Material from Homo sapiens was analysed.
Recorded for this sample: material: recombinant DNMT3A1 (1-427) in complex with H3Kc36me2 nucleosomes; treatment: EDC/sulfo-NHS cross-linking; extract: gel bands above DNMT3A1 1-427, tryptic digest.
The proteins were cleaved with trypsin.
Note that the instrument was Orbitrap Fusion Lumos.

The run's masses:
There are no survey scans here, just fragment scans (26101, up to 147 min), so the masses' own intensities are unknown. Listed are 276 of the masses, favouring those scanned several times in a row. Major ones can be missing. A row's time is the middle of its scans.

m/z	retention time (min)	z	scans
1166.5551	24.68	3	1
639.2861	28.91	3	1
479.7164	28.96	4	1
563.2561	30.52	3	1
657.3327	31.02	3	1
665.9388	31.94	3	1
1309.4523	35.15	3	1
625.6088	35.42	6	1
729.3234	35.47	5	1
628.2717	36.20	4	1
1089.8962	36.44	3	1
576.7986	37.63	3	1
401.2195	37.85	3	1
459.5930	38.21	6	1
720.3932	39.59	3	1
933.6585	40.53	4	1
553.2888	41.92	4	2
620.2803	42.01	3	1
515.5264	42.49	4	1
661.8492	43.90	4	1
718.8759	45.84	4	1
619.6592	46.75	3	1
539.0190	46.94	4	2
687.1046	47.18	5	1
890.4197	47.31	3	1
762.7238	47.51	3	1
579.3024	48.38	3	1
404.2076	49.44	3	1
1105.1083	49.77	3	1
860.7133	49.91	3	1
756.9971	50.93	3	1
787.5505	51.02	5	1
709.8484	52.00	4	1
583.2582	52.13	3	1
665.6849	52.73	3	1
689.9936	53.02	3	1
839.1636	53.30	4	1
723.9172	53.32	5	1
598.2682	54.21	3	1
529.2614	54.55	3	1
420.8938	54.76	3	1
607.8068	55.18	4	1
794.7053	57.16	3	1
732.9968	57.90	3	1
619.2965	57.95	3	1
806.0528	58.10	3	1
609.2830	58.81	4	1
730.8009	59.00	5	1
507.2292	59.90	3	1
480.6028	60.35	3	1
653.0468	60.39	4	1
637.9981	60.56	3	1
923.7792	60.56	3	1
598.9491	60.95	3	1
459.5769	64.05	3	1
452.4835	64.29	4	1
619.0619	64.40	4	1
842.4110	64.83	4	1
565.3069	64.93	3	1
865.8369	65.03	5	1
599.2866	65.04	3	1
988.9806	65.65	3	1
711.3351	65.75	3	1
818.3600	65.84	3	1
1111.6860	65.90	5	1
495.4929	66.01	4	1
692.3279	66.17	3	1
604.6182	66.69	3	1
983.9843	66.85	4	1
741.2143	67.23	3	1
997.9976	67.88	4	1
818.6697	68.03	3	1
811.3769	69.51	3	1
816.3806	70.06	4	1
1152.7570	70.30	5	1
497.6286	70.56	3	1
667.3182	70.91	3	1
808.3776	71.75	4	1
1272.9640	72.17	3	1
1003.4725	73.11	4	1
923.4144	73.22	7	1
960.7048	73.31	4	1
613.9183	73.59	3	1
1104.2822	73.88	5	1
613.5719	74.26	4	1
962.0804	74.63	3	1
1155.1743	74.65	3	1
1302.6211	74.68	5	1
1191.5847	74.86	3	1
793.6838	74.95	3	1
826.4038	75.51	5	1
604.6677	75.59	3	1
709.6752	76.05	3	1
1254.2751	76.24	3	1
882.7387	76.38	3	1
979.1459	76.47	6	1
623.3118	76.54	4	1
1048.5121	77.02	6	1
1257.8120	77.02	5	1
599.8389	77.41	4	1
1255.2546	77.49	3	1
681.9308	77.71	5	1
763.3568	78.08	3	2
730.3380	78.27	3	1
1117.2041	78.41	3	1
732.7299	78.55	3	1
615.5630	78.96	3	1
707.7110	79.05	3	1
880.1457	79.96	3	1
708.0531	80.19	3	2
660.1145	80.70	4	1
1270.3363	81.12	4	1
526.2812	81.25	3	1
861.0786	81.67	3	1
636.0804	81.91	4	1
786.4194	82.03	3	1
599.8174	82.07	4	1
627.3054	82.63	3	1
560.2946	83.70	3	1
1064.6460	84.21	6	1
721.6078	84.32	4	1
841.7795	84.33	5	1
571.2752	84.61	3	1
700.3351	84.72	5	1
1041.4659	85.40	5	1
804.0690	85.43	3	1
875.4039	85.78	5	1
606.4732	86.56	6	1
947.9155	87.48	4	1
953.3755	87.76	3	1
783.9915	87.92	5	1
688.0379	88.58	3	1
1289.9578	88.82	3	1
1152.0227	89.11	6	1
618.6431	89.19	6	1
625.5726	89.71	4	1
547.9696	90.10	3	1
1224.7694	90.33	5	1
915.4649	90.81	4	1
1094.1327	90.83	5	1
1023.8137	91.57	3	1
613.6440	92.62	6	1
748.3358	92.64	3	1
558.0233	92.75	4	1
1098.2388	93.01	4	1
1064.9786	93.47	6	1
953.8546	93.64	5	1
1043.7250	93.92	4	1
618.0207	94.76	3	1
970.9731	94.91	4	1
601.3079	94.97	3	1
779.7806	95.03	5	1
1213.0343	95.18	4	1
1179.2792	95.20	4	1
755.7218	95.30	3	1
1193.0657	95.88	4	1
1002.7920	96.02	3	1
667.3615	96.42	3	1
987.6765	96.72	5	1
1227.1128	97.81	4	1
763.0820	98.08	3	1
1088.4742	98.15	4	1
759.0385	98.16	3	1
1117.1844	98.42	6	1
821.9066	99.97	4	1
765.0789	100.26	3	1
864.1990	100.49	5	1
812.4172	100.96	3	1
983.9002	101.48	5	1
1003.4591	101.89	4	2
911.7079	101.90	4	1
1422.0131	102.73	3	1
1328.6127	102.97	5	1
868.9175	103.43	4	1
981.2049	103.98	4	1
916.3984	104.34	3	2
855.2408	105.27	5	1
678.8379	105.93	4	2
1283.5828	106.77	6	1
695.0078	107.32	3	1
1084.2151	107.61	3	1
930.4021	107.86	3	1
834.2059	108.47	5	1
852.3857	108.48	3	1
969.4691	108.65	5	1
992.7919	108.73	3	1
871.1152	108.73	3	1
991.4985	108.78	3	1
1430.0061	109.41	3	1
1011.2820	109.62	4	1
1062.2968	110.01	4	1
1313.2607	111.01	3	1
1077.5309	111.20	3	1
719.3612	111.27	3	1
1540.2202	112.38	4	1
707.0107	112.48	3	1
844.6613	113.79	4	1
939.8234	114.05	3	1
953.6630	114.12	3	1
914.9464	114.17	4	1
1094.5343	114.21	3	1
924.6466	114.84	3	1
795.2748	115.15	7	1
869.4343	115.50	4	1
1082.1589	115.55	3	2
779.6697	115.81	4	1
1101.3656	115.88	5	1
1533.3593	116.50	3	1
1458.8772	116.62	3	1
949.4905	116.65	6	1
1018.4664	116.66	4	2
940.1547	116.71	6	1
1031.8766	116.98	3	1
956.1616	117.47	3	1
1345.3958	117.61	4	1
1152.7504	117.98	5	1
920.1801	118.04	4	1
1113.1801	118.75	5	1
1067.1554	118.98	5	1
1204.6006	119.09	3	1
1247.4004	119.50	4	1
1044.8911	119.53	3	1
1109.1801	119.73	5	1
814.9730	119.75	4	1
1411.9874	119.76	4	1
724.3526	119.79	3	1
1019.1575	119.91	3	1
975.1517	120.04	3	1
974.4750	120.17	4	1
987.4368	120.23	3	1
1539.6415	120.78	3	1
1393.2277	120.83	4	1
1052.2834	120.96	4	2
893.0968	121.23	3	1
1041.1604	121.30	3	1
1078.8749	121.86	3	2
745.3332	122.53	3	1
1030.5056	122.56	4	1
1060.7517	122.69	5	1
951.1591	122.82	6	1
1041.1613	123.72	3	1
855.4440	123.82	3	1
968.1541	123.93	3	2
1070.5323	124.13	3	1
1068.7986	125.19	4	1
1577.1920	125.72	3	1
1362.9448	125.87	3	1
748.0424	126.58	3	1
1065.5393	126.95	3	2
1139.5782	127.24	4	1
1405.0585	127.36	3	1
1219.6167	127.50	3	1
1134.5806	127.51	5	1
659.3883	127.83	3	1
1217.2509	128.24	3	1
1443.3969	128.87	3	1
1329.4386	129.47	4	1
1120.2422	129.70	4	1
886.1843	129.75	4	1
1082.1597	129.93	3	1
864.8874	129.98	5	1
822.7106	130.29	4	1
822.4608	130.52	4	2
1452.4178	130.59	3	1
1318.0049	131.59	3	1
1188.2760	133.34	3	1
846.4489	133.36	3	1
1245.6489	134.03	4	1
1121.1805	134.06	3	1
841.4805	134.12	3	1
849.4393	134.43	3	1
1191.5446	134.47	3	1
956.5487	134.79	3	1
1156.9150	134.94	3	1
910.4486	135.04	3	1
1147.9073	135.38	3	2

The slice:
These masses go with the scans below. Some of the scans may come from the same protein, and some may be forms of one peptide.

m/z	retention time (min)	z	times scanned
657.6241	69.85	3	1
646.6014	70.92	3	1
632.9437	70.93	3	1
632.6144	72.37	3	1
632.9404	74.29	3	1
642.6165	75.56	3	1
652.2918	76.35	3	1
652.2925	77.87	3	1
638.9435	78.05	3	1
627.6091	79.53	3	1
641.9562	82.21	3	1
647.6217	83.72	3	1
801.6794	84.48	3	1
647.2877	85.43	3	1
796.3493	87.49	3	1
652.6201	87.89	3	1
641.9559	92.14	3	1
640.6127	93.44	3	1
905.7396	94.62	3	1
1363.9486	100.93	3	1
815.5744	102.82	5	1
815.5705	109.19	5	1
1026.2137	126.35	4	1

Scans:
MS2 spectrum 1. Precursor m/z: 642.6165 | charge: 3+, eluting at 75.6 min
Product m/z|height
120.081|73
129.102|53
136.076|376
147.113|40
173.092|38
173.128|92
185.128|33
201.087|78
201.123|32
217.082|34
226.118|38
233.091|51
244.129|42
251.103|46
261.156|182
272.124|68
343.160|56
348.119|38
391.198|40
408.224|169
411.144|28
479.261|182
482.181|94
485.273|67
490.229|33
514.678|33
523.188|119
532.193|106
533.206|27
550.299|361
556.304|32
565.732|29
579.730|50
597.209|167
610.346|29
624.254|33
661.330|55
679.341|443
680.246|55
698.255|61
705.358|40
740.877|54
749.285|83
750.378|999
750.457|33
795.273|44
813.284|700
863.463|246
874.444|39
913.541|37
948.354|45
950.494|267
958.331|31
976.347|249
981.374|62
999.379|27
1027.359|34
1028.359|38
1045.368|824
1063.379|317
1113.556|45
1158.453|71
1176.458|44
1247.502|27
Proposed peptides: {"[+27.9949]-HMNADTDYSIAEAAFNK": "45%", "anything else": "55%"}
Source protein: Maltose/maltodextrin-binding periplasmic protein (malE, P0AEX9, Escherichia coli), if the peptide is right
Ion assignments: 147.113 y1; 261.156 y2; 408.224 y3; 479.261 y4; 550.299 y5; 679.341 y6; 750.378 y7; 863.463 y8; 950.494 y9; 1113.556 y10; 411.144 b3; 482.181 b4; 597.209 b5; 698.255 b6; 813.284 b7; 976.347 b8; 1063.379 b9; 532.193 b9²⁺; 1176.458 b10; 1247.502 b11; 624.254 b11²⁺; 129.102 y1-H2O; 244.129 y2-NH3; 391.198 y3-NH3; 661.330 y6-H2O; 680.246 b6-H2O; 795.273 b7-H2O; 958.331 b8-H2O; 1045.368 b9-H2O; 523.188 b9-H2O²⁺; 1158.453 b10-H2O; 579.730 b10-H2O²⁺; 948.354 a8; 173.092 internal-AE-CO; 173.128 internal-SI-CO; 185.128 internal-IA; 201.087 internal-AE; 201.123 internal-SI; 217.082 internal-DT; 233.091 internal-YS-H2O; 251.103 internal-YS; 272.124 internal-AEA; 343.160 internal-AEAA; 120.081 imm F; 136.076 imm Y

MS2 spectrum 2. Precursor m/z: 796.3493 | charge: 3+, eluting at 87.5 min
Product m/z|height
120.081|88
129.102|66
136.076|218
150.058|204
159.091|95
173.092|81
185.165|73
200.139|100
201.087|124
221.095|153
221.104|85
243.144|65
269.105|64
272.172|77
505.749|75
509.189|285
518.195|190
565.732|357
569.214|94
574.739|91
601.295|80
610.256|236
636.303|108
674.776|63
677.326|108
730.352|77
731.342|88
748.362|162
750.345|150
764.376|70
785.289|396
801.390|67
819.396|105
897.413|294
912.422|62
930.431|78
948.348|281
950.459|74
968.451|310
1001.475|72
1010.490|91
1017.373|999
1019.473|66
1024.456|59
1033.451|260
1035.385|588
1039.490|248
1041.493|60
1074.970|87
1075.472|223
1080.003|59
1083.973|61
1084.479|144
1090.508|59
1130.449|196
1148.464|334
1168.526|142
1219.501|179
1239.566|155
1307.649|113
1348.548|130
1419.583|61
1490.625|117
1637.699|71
Proposed peptides: {"HMNADTDYSIAEAAFNKGETAM": "99%"}
Source protein: Maltose/maltodextrin-binding periplasmic protein (malE, P0AEX9, Escherichia coli)
Ion assignments: 150.058 y1; 221.095 y2; 636.303 y6; 750.345 y7; 897.413 y8; 968.451 y9; 1039.490 y10; 1168.526 y11; 1239.566 y12; 269.105 b2; 569.214 b5; 785.289 b7; 948.348 b8; 1035.385 b9; 518.195 b9²⁺; 1148.464 b10; 574.739 b10²⁺; 1219.501 b11; 610.256 b11²⁺; 1348.548 b12; 674.776 b12²⁺; 1419.583 b13; 1490.625 b14; 1637.699 b15; 1033.451 b19²⁺; 1083.973 b20²⁺; 1017.373 b9-H2O; 509.189 b9-H2O²⁺; 1130.449 b10-H2O; 565.732 b10-H2O²⁺; 1074.970 b20-H2O²⁺; 173.092 internal-TA; 201.087 internal-AE; 243.144 internal-NK; 120.081 imm F; 136.076 imm Y; 1084.479 b20²⁺+i

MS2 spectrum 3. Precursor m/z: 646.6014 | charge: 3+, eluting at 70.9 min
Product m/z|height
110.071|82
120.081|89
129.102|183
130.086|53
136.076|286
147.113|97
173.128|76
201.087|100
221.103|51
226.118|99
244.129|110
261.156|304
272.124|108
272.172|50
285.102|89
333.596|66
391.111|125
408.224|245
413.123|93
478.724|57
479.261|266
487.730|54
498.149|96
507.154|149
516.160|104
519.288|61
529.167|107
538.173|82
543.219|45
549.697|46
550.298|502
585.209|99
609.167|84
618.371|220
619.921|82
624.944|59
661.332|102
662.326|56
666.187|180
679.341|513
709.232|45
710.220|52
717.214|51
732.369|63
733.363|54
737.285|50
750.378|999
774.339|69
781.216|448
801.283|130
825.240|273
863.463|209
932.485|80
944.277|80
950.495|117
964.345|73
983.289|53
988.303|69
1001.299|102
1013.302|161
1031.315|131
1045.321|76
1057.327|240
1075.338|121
Proposed peptides: {"HM[+15.9949]NADTDYSIAEAAFNK plus an aluminium ion in place of three protons (+23.958 Da), site not determined": "90%"}
Source protein: Maltose/maltodextrin-binding periplasmic protein (malE, P0AEX9, Escherichia coli)
Ion assignments: 147.113 y1; 261.156 y2; 408.224 y3; 479.261 y4; 550.298 y5; 679.341 y6; 750.378 y7; 863.463 y8; 950.495 y9; 285.102 b2; 609.167 b5; 710.220 b6; 825.240 b7; 413.123 b7²⁺; 988.303 b8; 1075.338 b9; 538.173 b9²⁺; 129.102 y1-H2O; 130.086 y1-NH3; 244.129 y2-NH3; 661.332 y6-H2O; 732.369 y7-H2O; 932.485 y9-H2O; 221.103 b2-CH4SO; 1057.327 b9-H2O; 529.167 b9-H2O²⁺; 201.087 internal-AE; 272.124 internal-AEA; 110.071 imm H; 120.081 imm F; 136.076 imm Y

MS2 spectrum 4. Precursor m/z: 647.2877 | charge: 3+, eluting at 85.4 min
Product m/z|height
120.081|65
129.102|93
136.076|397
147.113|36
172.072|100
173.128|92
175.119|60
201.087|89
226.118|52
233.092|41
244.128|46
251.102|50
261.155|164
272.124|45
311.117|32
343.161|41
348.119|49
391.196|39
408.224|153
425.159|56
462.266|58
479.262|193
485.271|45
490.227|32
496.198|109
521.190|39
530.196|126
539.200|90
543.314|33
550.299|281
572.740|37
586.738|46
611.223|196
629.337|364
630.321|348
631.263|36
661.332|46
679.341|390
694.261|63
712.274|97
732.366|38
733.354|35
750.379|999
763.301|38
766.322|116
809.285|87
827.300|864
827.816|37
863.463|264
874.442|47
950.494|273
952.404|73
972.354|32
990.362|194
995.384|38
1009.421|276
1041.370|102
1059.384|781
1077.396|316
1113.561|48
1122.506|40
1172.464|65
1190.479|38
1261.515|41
Proposed peptides: {"[+42.0106]-HMNADTDYSIAEAAFNK": "35%", "anything else": "65%"}
Source protein: Maltose/maltodextrin-binding periplasmic protein (malE, P0AEX9, Escherichia coli), if the peptide is right
Ion assignments: 147.113 y1; 261.155 y2; 408.224 y3; 479.262 y4; 550.299 y5; 679.341 y6; 750.379 y7; 863.463 y8; 950.494 y9; 1113.561 y10; 311.117 b2; 425.159 b3; 496.198 b4; 611.223 b5; 712.274 b6; 827.300 b7; 990.362 b8; 1077.396 b9; 539.200 b9²⁺; 1190.479 b10; 1261.515 b11; 631.263 b11²⁺; 129.102 y1-H2O; 244.128 y2-NH3; 391.196 y3-NH3; 661.332 y6-H2O; 732.366 y7-H2O; 733.354 y7-NH3; 694.261 b6-H2O; 809.285 b7-H2O; 972.354 b8-H2O; 1059.384 b9-H2O; 530.196 b9-H2O²⁺; 1172.464 b10-H2O; 586.738 b10-H2O²⁺; 201.087 internal-AE; 233.092 internal-YS-H2O; 251.102 internal-YS; 272.124 internal-AEA; 343.161 internal-AEAA; 120.081 imm F; 136.076 imm Y

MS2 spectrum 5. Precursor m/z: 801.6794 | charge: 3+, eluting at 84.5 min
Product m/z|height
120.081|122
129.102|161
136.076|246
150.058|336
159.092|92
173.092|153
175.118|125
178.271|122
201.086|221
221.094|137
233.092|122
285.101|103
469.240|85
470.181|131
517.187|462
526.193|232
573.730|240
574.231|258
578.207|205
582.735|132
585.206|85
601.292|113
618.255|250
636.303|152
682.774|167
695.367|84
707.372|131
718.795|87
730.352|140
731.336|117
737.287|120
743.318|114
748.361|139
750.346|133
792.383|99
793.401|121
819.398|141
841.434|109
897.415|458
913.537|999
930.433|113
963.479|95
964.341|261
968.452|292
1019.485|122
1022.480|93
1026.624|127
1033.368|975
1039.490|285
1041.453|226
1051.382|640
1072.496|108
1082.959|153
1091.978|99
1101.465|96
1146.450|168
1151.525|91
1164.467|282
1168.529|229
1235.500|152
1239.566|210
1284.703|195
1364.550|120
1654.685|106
Against scan 2, this peptide measures about 15.99 Da heavier. The peaks in common include that scan's y2, y6, y7, y8, y9, y10, y11 and y12. Moved by the same mass, divided by the ion's charge: scan 2's b2 to 285.101, b5 to 585.206, b8 to 964.341, b9 to 1051.382, b9²⁺ to 526.193.
Proposed peptides: {"HM[+15.9949]NADTDYSIAEAAFNKGETAM": "98%"}
Source protein: Maltose/maltodextrin-binding periplasmic protein (malE, P0AEX9, Escherichia coli)
Ion assignments: 150.058 y1; 221.094 y2; 636.303 y6; 750.346 y7; 897.415 y8; 968.452 y9; 1039.490 y10; 1168.529 y11; 1239.566 y12; 285.101 b2; 470.181 b4; 585.206 b5; 964.341 b8; 1051.382 b9; 526.193 b9²⁺; 1164.467 b10; 582.735 b10²⁺; 1235.500 b11; 618.255 b11²⁺; 1364.550 b12; 682.774 b12²⁺; 1041.453 b19²⁺; 1091.978 b20²⁺; 737.287 b7-CH4SO; 1033.368 b9-H2O; 517.187 b9-H2O²⁺; 1146.450 b10-H2O; 573.730 b10-H2O²⁺; 1082.959 b20-H2O²⁺; 173.092 internal-TA; 201.086 internal-AE; 120.081 imm F; 136.076 imm Y; 574.231 b10-H2O²⁺+i

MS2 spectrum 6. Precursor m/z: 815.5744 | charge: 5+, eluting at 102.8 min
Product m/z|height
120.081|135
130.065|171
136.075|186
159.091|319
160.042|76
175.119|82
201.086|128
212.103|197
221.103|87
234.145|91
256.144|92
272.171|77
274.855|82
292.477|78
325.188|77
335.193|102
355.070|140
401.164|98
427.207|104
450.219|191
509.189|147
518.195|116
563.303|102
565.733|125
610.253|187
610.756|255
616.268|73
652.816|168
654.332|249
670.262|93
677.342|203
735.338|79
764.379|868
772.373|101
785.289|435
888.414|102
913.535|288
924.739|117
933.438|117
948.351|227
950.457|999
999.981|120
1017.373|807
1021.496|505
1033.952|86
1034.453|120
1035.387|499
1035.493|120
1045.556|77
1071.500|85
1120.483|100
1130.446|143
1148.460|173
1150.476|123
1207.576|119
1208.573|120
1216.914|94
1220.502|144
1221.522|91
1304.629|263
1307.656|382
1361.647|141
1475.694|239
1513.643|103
Relative to scan 2, the neutral mass is about 1686.81 Da heavier. Recurring here: that scan's b7, b8, b9, b9²⁺, b10 and b11²⁺.
Proposed peptides: {"HMNADTDYSIAEAAFNKGETAM[+15.9949]TINGPWAWSNIDTSK": "99%"}
Source protein: Maltose/maltodextrin-binding periplasmic protein (malE, P0AEX9, Escherichia coli)
Ion assignments: 234.145 y2; 335.193 y3; 450.219 y4; 563.303 y5; 677.342 y6; 764.379 y7; 950.457 y8; 1021.496 y9; 1207.576 y10; 1304.629 y11; 652.816 y11²⁺; 1361.647 y12; 1475.694 y13; 670.262 b6; 785.289 b7; 948.351 b8; 1035.387 b9; 518.195 b9²⁺; 1148.460 b10; 610.253 b11²⁺; 933.438 y8-NH3; 1017.373 b9-H2O; 509.189 b9-H2O²⁺; 1130.446 b10-H2O; 565.733 b10-H2O²⁺; 201.086 internal-AE; 120.081 imm F; 136.075 imm Y; 610.756 b11²⁺+i; 1208.573 y10+i

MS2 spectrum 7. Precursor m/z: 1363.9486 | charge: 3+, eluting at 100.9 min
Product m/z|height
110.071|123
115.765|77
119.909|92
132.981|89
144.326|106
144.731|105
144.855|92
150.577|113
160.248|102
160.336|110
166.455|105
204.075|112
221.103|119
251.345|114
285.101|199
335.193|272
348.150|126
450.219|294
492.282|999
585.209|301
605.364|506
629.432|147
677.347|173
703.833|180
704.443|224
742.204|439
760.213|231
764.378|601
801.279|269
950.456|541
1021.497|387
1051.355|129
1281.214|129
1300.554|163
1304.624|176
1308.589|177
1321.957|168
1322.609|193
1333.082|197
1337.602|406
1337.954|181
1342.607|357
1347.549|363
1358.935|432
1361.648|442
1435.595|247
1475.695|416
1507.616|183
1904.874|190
Relative to scan 6, the neutral mass is about 15.99 Da heavier. The peaks in common include that scan's y4, y6, y7, y8, y9, y11, y12 and y13. Shifted by that mass: that scan's b7 to 801.279.
Proposed peptides: {"HM[+15.9949]NADTDYSIAEAAFNKGETAM[+15.9949]TINGPWAWSNIDTSK": "85%", "anything else": "15%"}
Source protein: Maltose/maltodextrin-binding periplasmic protein (malE, P0AEX9, Escherichia coli)
Ion assignments: 335.193 y3; 450.219 y4; 677.347 y6; 764.378 y7; 950.456 y8; 1021.497 y9; 1304.624 y11; 1361.648 y12; 1475.695 y13; 285.101 b2; 585.209 b5; 801.279 b7; 221.103 b2-CH4SO; 1342.607 prec-CH4SO³⁺; 110.071 imm H

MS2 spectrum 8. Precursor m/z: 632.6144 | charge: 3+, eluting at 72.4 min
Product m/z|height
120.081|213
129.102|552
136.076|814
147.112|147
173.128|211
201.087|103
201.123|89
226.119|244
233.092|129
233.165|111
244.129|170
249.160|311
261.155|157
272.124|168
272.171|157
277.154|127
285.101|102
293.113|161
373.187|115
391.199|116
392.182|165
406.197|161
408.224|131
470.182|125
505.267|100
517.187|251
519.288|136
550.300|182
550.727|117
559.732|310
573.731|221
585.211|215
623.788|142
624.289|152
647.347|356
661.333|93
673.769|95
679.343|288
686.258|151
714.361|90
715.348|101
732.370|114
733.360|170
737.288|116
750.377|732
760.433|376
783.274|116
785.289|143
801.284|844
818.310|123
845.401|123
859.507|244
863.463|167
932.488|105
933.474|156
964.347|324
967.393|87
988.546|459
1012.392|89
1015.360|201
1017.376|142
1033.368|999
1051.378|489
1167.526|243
Relative to scan 3, the neutral mass is about 41.96 Da lighter. Shared peaks include that scan's b2, y1, y2, y3, y5, y6, y7 and y8. Shifted by that mass, divided by the ion's charge: that scan's b9 to 1033.368, b9²⁺ to 517.187.
Proposed peptides: {"HM[+15.9949]NADTDYS[-18.0106]IAEAAFNK": "90%"}
Source protein: Maltose/maltodextrin-binding periplasmic protein (malE, P0AEX9, Escherichia coli)
Ion assignments: 147.112 y1; 261.155 y2; 408.224 y3; 550.300 y5; 679.343 y6; 750.377 y7; 863.463 y8; 932.488 y9; 285.101 b2; 470.182 b4; 585.211 b5; 293.113 b5²⁺; 686.258 b6; 801.284 b7; 964.347 b8; 1033.368 b9; 517.187 b9²⁺; 573.731 b10²⁺; 673.769 b12²⁺; 129.102 y1-H2O; 244.129 y2-NH3; 391.199 y3-NH3; 661.333 y6-H2O; 732.370 y7-H2O; 733.360 y7-NH3; 737.288 b7-CH4SO; 783.274 b7-H2O; 1015.360 b9-H2O; 201.087 internal-AE; 233.092 internal-YS[-18.0106]; 272.124 internal-AEA; 120.081 imm F; 136.076 imm Y

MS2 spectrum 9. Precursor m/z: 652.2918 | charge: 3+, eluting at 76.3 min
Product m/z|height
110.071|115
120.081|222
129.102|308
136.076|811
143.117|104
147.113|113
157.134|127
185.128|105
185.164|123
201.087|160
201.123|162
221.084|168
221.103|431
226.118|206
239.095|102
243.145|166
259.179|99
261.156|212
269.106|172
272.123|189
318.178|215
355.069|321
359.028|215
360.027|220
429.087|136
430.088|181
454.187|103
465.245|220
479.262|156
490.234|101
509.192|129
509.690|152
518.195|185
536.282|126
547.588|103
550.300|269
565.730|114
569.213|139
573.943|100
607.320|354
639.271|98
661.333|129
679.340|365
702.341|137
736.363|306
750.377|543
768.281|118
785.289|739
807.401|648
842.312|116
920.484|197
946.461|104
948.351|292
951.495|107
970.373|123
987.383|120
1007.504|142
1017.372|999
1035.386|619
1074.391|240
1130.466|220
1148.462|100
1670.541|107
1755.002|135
Proposed peptides: no reliable match

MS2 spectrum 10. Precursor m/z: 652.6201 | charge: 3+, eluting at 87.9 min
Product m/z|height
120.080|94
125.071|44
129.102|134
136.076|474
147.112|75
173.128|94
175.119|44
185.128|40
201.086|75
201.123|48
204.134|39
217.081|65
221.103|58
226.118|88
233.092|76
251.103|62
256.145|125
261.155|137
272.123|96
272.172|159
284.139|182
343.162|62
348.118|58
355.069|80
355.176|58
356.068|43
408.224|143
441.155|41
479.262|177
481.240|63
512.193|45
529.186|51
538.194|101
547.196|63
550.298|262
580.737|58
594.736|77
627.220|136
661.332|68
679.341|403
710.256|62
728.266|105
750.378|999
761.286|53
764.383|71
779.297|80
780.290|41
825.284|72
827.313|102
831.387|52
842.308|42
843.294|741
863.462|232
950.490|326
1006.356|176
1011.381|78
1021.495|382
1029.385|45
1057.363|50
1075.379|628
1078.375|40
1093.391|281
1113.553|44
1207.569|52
Relative to scan 3, the neutral mass is about 18.06 Da heavier. Shared peaks include scan 3's y2, y3, y4, y5, y6, y7, y8 and y9. Moved by the same mass: that scan's b5 to 627.220, b6 to 728.266, b7 to 843.294, b8 to 1006.356, b9 to 1093.391.
Proposed peptides: {"[+42.0106]-HM[+15.9949]NADTDYSIAEAAFNK": "70%", "anything else": "30%"}
Source protein: Maltose/maltodextrin-binding periplasmic protein (malE, P0AEX9, Escherichia coli), if the peptide is right
Ion assignments: 147.112 y1; 261.155 y2; 408.224 y3; 479.262 y4; 550.298 y5; 679.341 y6; 750.378 y7; 863.462 y8; 950.490 y9; 1113.553 y10; 441.155 b3; 512.193 b4; 627.220 b5; 728.266 b6; 843.294 b7; 1006.356 b8; 1093.391 b9; 547.196 b9²⁺; 129.102 y1-H2O; 661.332 y6-H2O; 710.256 b6-H2O; 779.297 b7-CH4SO; 825.284 b7-H2O; 1029.385 b9-CH4SO; 1075.379 b9-H2O; 538.194 b9-H2O²⁺; 594.736 b10-H2O²⁺; 173.128 internal-SI-CO; 185.128 internal-IA; 201.086 internal-AE; 201.123 internal-SI; 217.081 internal-DT; 233.092 internal-YS-H2O; 251.103 internal-YS; 272.123 internal-AEA; 343.162 internal-AEAA; 120.080 imm F; 136.076 imm Y

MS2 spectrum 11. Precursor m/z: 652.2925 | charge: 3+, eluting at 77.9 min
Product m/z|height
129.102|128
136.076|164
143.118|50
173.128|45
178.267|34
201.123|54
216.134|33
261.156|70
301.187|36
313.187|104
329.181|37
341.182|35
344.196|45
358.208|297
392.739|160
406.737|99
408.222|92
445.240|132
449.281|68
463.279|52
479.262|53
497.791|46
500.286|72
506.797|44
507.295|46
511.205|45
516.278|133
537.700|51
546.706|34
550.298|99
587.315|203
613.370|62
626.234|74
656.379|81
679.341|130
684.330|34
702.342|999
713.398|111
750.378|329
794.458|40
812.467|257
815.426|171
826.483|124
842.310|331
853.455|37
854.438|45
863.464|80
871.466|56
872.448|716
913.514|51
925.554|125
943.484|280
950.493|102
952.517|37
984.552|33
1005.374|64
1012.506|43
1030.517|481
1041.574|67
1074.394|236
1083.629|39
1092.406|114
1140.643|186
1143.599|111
Proposed peptides: {"[+57.0215]-HMNADTDYSIAEAAFNK": "35%", "H[+57.0215]MNADTDYSIAEAAFNK": "20%", "HM[+57.0215]NADTDYSIAEAAFNK": "10%", "anything else": "35%"}
Localization is not certain.
Source protein: Maltose/maltodextrin-binding periplasmic protein (malE, P0AEX9, Escherichia coli), if the peptide is right
Ion assignments (first sequence): 261.156 y2; 408.222 y3; 479.262 y4; 550.298 y5; 679.341 y6; 750.378 y7; 863.464 y8; 950.493 y9; 511.205 b4; 626.234 b5; 842.310 b7; 1005.374 b8; 1092.406 b9; 546.706 b9²⁺; 129.102 y1-H2O; 1074.394 b9-H2O; 537.700 b9-H2O²⁺; 136.076 imm Y

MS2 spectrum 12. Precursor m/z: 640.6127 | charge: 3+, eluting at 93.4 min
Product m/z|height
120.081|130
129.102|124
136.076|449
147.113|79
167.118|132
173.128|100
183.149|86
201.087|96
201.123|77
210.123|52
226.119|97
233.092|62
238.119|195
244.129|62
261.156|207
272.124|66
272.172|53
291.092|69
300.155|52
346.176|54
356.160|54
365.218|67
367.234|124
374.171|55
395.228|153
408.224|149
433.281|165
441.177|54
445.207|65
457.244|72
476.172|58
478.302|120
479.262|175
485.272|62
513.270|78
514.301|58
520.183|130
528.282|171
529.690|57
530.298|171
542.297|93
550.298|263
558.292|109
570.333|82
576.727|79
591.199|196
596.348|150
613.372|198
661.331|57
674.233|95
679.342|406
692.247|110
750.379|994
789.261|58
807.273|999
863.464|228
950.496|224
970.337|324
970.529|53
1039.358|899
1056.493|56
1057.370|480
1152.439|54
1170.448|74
Proposed peptides: no peptide assigned

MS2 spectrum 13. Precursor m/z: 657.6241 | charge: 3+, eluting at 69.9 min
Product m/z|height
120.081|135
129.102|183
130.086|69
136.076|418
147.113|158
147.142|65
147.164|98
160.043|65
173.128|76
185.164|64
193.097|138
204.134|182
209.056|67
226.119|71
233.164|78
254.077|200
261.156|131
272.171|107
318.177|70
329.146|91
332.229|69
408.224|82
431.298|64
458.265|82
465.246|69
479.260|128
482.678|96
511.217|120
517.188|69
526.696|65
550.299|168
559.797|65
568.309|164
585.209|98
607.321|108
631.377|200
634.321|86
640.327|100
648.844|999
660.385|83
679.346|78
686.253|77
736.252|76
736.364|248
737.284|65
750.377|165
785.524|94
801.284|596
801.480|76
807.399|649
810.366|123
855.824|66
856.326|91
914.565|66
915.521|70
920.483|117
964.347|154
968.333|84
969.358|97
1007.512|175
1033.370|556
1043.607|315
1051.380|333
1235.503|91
Against scan 3, the neutral mass is about 33.07 Da heavier. Shared peaks include that scan's y1, y2, y3, y4 and y5.
Proposed peptides: {"HM[+15.9949]NADTDYSIAE[+57.0215]AAFNK": "75%", "anything else": "25%"}
Source protein: Maltose/maltodextrin-binding periplasmic protein (malE, P0AEX9, Escherichia coli), if the peptide is right
Ion assignments: 147.113 y1; 261.156 y2; 408.224 y3; 479.260 y4; 550.299 y5; 736.364 y6; 807.399 y7; 920.483 y8; 1007.512 y9; 585.209 b5; 686.253 b6; 801.284 b7; 964.347 b8; 482.678 b8²⁺; 1051.380 b9; 1235.503 b11; 129.102 y1-H2O; 130.086 y1-NH3; 737.284 b7-CH4SO; 1033.370 b9-H2O; 517.188 b9-H2O²⁺; 329.146 internal-AE[+57.0215]A; 120.081 imm F; 136.076 imm Y

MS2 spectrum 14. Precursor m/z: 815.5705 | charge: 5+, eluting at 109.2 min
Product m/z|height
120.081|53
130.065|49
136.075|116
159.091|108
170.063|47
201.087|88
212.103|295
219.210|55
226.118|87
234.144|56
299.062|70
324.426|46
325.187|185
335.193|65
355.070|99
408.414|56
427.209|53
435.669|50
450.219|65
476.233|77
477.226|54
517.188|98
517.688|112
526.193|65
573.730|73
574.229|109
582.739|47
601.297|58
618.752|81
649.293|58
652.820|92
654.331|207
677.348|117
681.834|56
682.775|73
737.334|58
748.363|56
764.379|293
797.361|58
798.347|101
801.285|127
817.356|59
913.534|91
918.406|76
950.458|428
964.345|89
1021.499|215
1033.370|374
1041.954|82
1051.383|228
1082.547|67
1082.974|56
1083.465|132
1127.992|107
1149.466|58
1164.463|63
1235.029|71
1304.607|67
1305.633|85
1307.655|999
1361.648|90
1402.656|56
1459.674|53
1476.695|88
The same precursor as scan 6, but 6 min later. A modification may sit on another residue here, which would move the fragments between the two sites. Shared peaks include scan 6's y3, y4, y6, y7, y8, y9, y11²⁺ and y12.
Proposed peptides: {"HM[+15.9949]NADTDYSIAEAAFNKGETAMTINGPWAWSNIDTSK": "90%"}
Source protein: Maltose/maltodextrin-binding periplasmic protein (malE, P0AEX9, Escherichia coli)
Ion assignments: 234.144 y2; 335.193 y3; 450.219 y4; 677.348 y6; 764.379 y7; 950.458 y8; 1021.499 y9; 652.820 y11²⁺; 1361.648 y12; 801.285 b7; 964.345 b8; 1051.383 b9; 526.193 b9²⁺; 1164.463 b10; 582.739 b10²⁺; 682.775 b12²⁺; 1033.370 b9-H2O; 517.188 b9-H2O²⁺; 573.730 b10-H2O²⁺; 1082.974 b20-H2O²⁺; 1083.465 b20-NH3²⁺; 1235.029 b23-NH3²⁺; 201.087 internal-AE; 120.081 imm F; 136.075 imm Y; 159.091 imm W; 517.688 b9-H2O²⁺+i

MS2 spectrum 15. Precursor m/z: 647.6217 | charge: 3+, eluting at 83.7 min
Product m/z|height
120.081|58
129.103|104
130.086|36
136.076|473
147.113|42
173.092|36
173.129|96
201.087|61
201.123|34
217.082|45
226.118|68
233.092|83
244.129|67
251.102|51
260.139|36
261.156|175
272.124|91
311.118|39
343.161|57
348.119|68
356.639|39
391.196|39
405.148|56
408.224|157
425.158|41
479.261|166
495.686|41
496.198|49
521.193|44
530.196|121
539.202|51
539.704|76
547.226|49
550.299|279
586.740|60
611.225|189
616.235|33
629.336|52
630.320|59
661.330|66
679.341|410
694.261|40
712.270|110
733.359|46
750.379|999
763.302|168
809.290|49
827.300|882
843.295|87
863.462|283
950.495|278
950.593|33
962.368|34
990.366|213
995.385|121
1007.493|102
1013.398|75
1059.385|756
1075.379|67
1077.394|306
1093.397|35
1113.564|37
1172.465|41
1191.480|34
Against scan 3, the neutral mass is about 3.06 Da heavier. The peaks in common include that scan's y2, y3, y4, y5, y6, y7, y8 and y9. Shifted by that mass, divided by the ion's charge: that scan's b9²⁺ to 539.704.
Proposed peptides: {"[+43.0058]-HMNADTDYSIAEAAFNK": "80%", "anything else": "20%"}
Source protein: Maltose/maltodextrin-binding periplasmic protein (malE, P0AEX9, Escherichia coli), if the peptide is right
Ion assignments: 147.113 y1; 261.156 y2; 408.224 y3; 479.261 y4; 550.299 y5; 679.341 y6; 750.379 y7; 863.462 y8; 950.495 y9; 1113.564 y10; 539.704 b9²⁺; 1191.480 b10; 129.103 y1-H2O; 130.086 y1-NH3; 244.129 y2-NH3; 391.196 y3-NH3; 661.330 y6-H2O; 733.359 y7-NH3; 173.092 internal-AE-CO; 173.129 internal-SI-CO; 201.087 internal-AE; 201.123 internal-SI; 217.082 internal-DT; 233.092 internal-YS-H2O; 251.102 internal-YS; 272.124 internal-AEA; 343.161 internal-AEAA; 120.081 imm F; 136.076 imm Y

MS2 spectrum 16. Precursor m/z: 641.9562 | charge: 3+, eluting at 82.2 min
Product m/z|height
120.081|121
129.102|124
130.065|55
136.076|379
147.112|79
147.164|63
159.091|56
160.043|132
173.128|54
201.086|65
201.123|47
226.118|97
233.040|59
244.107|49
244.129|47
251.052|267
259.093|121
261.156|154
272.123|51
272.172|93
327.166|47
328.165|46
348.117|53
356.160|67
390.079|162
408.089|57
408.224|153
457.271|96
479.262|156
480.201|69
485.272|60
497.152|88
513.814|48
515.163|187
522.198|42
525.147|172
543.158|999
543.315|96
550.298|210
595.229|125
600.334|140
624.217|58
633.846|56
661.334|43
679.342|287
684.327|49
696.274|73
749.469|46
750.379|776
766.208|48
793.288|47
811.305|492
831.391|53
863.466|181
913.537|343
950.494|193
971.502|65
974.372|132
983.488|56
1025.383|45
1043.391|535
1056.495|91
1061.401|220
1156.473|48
Compared with scan 3, this peptide measures about 13.94 Da lighter. Shared peaks include that scan's y2, y3, y4, y5, y6, y7, y8 and y9. Moved by the same mass: scan 3's b5 to 595.229, b6 to 696.274, b7 to 811.305, b8 to 974.372, b9 to 1061.401.
Proposed peptides: {"[+26.0157]-HMNADTDYSIAEAAFNK": "65%", "anything else": "35%"}
Source protein: Maltose/maltodextrin-binding periplasmic protein (malE, P0AEX9, Escherichia coli), if the peptide is right
Ion assignments: 147.112 y1; 261.156 y2; 408.224 y3; 479.262 y4; 550.298 y5; 679.342 y6; 750.379 y7; 863.466 y8; 950.494 y9; 480.201 b4; 595.229 b5; 696.274 b6; 811.305 b7; 974.372 b8; 1061.401 b9; 129.102 y1-H2O; 244.129 y2-NH3; 661.334 y6-H2O; 793.288 b7-H2O; 1043.391 b9-H2O; 522.198 b9-H2O²⁺; 1156.473 b10-H2O; 173.128 internal-SI-CO; 201.086 internal-AE; 201.123 internal-SI; 272.123 internal-AEA; 120.081 imm F; 136.076 imm Y

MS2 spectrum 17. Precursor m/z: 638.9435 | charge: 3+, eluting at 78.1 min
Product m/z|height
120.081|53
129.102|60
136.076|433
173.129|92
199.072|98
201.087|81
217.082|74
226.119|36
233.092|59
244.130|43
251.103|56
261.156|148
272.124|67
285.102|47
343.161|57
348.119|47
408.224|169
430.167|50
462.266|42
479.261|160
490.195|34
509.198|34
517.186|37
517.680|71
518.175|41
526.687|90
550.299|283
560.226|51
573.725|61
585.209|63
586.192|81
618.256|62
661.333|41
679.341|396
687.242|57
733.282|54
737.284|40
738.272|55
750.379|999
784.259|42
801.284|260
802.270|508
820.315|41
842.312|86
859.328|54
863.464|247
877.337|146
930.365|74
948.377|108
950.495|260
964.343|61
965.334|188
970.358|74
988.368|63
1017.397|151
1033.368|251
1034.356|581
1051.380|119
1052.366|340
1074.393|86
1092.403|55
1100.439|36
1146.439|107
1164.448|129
Relative to scan 8, the neutral mass is about 18.99 Da heavier. Recurring here: that scan's b2, y2, y3, y5, y6, y7 and y8. Moved by the same mass, divided by the ion's charge: that scan's b9 to 1052.366, b9²⁺ to 526.687.
Proposed peptides: {"HM[+15.9949]N[+0.9840]ADTDYSIAEAAFNK": "90%"}
Source protein: Maltose/maltodextrin-binding periplasmic protein (malE, P0AEX9, Escherichia coli)
Ion assignments: 261.156 y2; 408.224 y3; 479.261 y4; 550.299 y5; 679.341 y6; 750.379 y7; 863.464 y8; 950.495 y9; 285.102 b2; 586.192 b5; 687.242 b6; 802.270 b7; 965.334 b8; 1052.366 b9; 526.687 b9²⁺; 129.102 y1-H2O; 244.130 y2-NH3; 661.333 y6-H2O; 738.272 b7-CH4SO; 784.259 b7-H2O; 988.368 b9-CH4SO; 1034.356 b9-H2O; 517.680 b9-H2O²⁺; 518.175 b9-NH3²⁺; 199.072 internal-DT-H2O; 201.087 internal-AE; 217.082 internal-DT; 233.092 internal-YS-H2O; 251.103 internal-YS; 272.124 internal-AEA; 343.161 internal-AEAA; 120.081 imm F; 136.076 imm Y

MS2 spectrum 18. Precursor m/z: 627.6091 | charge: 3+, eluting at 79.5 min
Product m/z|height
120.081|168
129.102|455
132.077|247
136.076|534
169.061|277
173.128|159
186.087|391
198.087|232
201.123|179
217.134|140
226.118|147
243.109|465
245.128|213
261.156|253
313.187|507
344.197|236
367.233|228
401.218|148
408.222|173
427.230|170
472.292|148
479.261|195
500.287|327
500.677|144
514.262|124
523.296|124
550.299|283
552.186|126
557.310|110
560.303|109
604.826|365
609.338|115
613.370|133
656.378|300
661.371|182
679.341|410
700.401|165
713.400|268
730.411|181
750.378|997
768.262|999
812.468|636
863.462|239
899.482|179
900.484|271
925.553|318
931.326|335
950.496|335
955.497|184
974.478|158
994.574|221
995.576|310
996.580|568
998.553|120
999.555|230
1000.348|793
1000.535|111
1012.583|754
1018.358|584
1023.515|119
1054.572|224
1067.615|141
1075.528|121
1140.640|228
Compared with scan 8, the neutral mass is about 15.02 Da lighter. Recurring here: scan 8's y2, y3, y5, y6, y7 and y8. Shifted by that mass: that scan's b9 to 1018.358.
Proposed peptides: {"HMN[-17.0265]ADTDYSIAEAAFNK": "70%", "anything else": "30%"}
Source protein: Maltose/maltodextrin-binding periplasmic protein (malE, P0AEX9, Escherichia coli), if the peptide is right
Ion assignments: 261.156 y2; 408.222 y3; 479.261 y4; 550.299 y5; 679.341 y6; 750.378 y7; 863.462 y8; 950.496 y9; 552.186 b5; 768.262 b7; 931.326 b8; 1018.358 b9; 129.102 y1-H2O; 1000.348 b9-H2O; 500.677 b9-H2O²⁺; 120.081 imm F; 136.076 imm Y

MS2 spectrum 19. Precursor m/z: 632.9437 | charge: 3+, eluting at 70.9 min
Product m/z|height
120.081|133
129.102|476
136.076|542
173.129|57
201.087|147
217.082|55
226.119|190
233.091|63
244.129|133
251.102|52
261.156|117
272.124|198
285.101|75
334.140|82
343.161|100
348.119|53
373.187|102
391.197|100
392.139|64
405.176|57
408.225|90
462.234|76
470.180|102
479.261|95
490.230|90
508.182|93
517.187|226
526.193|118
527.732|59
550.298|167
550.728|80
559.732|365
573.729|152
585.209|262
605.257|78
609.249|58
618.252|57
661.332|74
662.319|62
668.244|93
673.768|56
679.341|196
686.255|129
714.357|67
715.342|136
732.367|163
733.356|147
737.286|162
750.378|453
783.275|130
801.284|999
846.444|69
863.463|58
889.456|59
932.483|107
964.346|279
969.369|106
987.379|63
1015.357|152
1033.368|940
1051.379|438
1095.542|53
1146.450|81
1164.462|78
Proposed peptides: no reliable match

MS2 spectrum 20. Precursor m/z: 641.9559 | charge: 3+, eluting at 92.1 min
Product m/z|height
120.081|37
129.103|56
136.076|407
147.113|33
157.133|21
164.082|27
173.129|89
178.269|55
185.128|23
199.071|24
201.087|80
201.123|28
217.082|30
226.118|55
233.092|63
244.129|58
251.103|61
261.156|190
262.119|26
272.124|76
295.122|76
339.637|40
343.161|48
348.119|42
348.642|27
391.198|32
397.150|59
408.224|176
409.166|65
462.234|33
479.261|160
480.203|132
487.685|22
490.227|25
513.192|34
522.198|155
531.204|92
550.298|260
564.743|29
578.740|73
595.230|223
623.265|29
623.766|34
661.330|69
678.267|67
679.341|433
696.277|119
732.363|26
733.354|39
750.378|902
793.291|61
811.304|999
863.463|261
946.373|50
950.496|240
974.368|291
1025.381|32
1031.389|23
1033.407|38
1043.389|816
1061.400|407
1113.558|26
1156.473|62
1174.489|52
Against scan 17, this peptide measures about 9.04 Da heavier. The peaks in common include that scan's y2, y3, y4, y5, y6, y7, y8 and y9. Moved by the same mass: that scan's b5 to 595.230, b6 to 696.277, b7 to 811.304, b8 to 974.368, b9 to 1061.400.
Proposed peptides: {"[+26.0157]-HMNADTDYSIAEAAFNK": "65%", "anything else": "35%"}
Source protein: Maltose/maltodextrin-binding periplasmic protein (malE, P0AEX9, Escherichia coli), if the peptide is right
Ion assignments: 147.113 y1; 261.156 y2; 408.224 y3; 479.261 y4; 550.298 y5; 679.341 y6; 750.378 y7; 863.463 y8; 950.496 y9; 1113.558 y10; 164.082 b1; 295.122 b2; 409.166 b3; 480.203 b4; 595.230 b5; 696.277 b6; 348.642 b6²⁺; 811.304 b7; 974.368 b8; 487.685 b8²⁺; 1061.400 b9; 531.204 b9²⁺; 1174.489 b10; 623.265 b11²⁺; 129.103 y1-H2O; 244.129 y2-NH3; 391.198 y3-NH3; 462.234 y4-NH3; 661.330 y6-H2O; 732.363 y7-H2O; 733.354 y7-NH3; 678.267 b6-H2O; 339.637 b6-H2O²⁺; 793.291 b7-H2O; 397.150 b7-H2O²⁺; 1043.389 b9-H2O; 522.198 b9-H2O²⁺; 1156.473 b10-H2O; 578.740 b10-H2O²⁺; 946.373 a8; 1033.407 a9; 157.133 internal-IA-CO; 173.129 internal-SI-CO; 185.128 internal-IA; 199.071 internal-DT-H2O; 201.087 internal-AE; 201.123 internal-SI; 217.082 internal-DT; 233.092 internal-YS-H2O; 251.103 internal-YS; 262.119 internal-FN; 272.124 internal-AEA; 343.161 internal-AEAA; 120.081 imm F; 136.076 imm Y; 623.766 b11²⁺+i

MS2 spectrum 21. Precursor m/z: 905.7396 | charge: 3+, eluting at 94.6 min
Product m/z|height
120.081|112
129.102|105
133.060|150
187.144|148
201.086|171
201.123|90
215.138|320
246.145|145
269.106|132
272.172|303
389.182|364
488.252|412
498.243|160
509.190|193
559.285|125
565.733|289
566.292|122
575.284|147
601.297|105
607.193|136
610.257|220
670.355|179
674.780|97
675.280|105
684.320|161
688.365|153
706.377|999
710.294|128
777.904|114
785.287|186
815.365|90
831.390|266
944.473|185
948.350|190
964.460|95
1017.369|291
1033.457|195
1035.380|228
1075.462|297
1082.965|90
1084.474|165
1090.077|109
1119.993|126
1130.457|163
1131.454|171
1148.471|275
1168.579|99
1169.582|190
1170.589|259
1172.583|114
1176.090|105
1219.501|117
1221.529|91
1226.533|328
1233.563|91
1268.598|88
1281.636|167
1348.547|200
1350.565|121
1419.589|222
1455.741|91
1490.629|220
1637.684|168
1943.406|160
Compared with scan 2, the neutral mass is about 328.17 Da heavier. Recurring here: that scan's b11, b11²⁺, b12, b12²⁺, b13, b14, b15 and b19²⁺.
Proposed peptides: {"HMNADTDYSIAEAAFNKGETAMTIN": "99%"}
Source protein: Maltose/maltodextrin-binding periplasmic protein (malE, P0AEX9, Escherichia coli)
Ion assignments: 133.060 y1; 246.145 y2; 269.106 b2; 785.287 b7; 948.350 b8; 1035.380 b9; 1148.471 b10; 1219.501 b11; 610.257 b11²⁺; 1348.547 b12; 674.780 b12²⁺; 1419.589 b13; 710.294 b13²⁺; 1490.629 b14; 1637.684 b15; 1033.457 b19²⁺; 1017.369 b9-H2O; 509.190 b9-H2O²⁺; 1130.457 b10-H2O; 1131.454 b10-NH3; 565.733 b10-H2O²⁺; 1075.462 b20-NH3²⁺; 1226.533 b23-H2O²⁺; 187.144 internal-TI-CO; 201.086 internal-AE; 201.123 internal-SI; 215.138 internal-TI; 120.081 imm F; 675.280 b12²⁺+i

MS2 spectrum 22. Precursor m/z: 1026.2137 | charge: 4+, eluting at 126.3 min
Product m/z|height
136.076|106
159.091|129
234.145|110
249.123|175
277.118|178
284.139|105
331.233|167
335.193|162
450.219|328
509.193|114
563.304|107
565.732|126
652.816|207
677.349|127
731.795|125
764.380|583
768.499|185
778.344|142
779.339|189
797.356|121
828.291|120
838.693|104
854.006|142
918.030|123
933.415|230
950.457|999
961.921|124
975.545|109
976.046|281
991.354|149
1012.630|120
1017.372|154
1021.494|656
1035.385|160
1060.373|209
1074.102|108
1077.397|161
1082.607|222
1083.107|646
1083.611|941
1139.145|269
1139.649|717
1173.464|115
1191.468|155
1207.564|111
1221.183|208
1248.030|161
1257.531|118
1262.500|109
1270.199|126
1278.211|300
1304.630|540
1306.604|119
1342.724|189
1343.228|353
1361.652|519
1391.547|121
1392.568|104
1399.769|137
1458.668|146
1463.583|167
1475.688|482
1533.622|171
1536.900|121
Proposed peptides: {"HMNADTDYSIAEAAFNK[+27.9949]GETAM[+15.9949]TINGPWAWSNIDTSK": "40%", "anything else": "60%"}
Source protein: Maltose/maltodextrin-binding periplasmic protein (malE, P0AEX9, Escherichia coli), if the peptide is right
Ion assignments: 234.145 y2; 335.193 y3; 450.219 y4; 563.304 y5; 677.349 y6; 764.380 y7; 950.457 y8; 1021.494 y9; 1207.564 y10; 1304.630 y11; 652.816 y11²⁺; 1361.652 y12; 1475.688 y13; 1306.604 y23²⁺; 1035.385 b9; 1257.531 b23²⁺; 838.693 b23³⁺; 933.415 b26³⁺; 159.091 y3-H2O²⁺; 1458.668 y13-NH3; 1017.372 b9-H2O; 509.193 b9-H2O²⁺; 565.732 b10-H2O²⁺; 284.139 internal-PW; 136.076 imm Y

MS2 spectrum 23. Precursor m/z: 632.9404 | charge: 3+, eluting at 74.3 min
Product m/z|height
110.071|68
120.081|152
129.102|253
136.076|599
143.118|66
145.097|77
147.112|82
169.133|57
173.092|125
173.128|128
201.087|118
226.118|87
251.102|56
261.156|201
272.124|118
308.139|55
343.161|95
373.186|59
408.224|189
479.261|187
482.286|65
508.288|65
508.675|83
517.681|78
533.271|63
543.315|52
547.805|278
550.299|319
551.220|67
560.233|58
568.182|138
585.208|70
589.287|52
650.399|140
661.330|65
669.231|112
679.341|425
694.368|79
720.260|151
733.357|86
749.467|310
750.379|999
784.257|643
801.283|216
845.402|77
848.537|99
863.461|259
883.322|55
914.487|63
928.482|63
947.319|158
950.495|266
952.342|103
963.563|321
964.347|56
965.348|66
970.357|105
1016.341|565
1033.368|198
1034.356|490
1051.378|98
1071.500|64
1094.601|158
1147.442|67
Proposed peptides: unknown

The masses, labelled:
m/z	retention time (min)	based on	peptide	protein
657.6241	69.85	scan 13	HM[+15.9949]NADTDYSIAE[+57.0215]AAFNK (uncertain)	malE, if the peptide is right
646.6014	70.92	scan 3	HM[+15.9949]NADTDYSIAEAAFNK with an aluminium ion in place of three protons (+23.958 Da); the site is not settled	malE
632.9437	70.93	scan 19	no label	-
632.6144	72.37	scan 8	HM[+15.9949]NADTDYS[-18.0106]IAEAAFNK	malE
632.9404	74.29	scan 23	no label	-
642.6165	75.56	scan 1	[+27.9949]-HMNADTDYSIAEAAFNK (only a guess)	malE, if the peptide is right
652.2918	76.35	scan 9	no label	-
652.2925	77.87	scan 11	[+57.0215]-HMNADTDYSIAEAAFNK (only a guess)	malE, if the peptide is right
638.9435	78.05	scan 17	HM[+15.9949]N[+0.9840]ADTDYSIAEAAFNK	malE
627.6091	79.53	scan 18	HMN[-17.0265]ADTDYSIAEAAFNK (uncertain)	malE, if the peptide is right
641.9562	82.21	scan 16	[+26.0157]-HMNADTDYSIAEAAFNK (uncertain)	malE, if the peptide is right
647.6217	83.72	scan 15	[+43.0058]-HMNADTDYSIAEAAFNK (uncertain)	malE, if the peptide is right
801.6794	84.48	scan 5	HM[+15.9949]NADTDYSIAEAAFNKGETAM	malE
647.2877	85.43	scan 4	[+42.0106]-HMNADTDYSIAEAAFNK (only a guess)	malE, if the peptide is right
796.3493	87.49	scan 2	HMNADTDYSIAEAAFNKGETAM	malE
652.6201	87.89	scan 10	[+42.0106]-HM[+15.9949]NADTDYSIAEAAFNK (uncertain)	malE, if the peptide is right
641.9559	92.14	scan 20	[+26.0157]-HMNADTDYSIAEAAFNK (uncertain)	malE, if the peptide is right
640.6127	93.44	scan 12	no label	-
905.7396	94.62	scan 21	HMNADTDYSIAEAAFNKGETAMTIN	malE
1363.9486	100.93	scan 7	HM[+15.9949]NADTDYSIAEAAFNKGETAM[+15.9949]TINGPWAWSNIDTSK	malE
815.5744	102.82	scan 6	HMNADTDYSIAEAAFNKGETAM[+15.9949]TINGPWAWSNIDTSK	malE
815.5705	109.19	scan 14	HM[+15.9949]NADTDYSIAEAAFNKGETAMTINGPWAWSNIDTSK	malE
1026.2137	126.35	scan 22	HMNADTDYSIAEAAFNK[+27.9949]GETAM[+15.9949]TINGPWAWSNIDTSK (only a guess)	malE, if the peptide is right

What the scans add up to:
- Scans 2, 3, 5, 6, 7, 8, 14, 17 and 21: 4 peptides of Maltose/maltodextrin-binding periplasmic protein (malE, P0AEX9, Escherichia coli). These scans cover residues 229-265 of its 396 residues. Scans 1, 4, 10, 11, 13, 15, 16, 18, 20 and 22 may belong here too.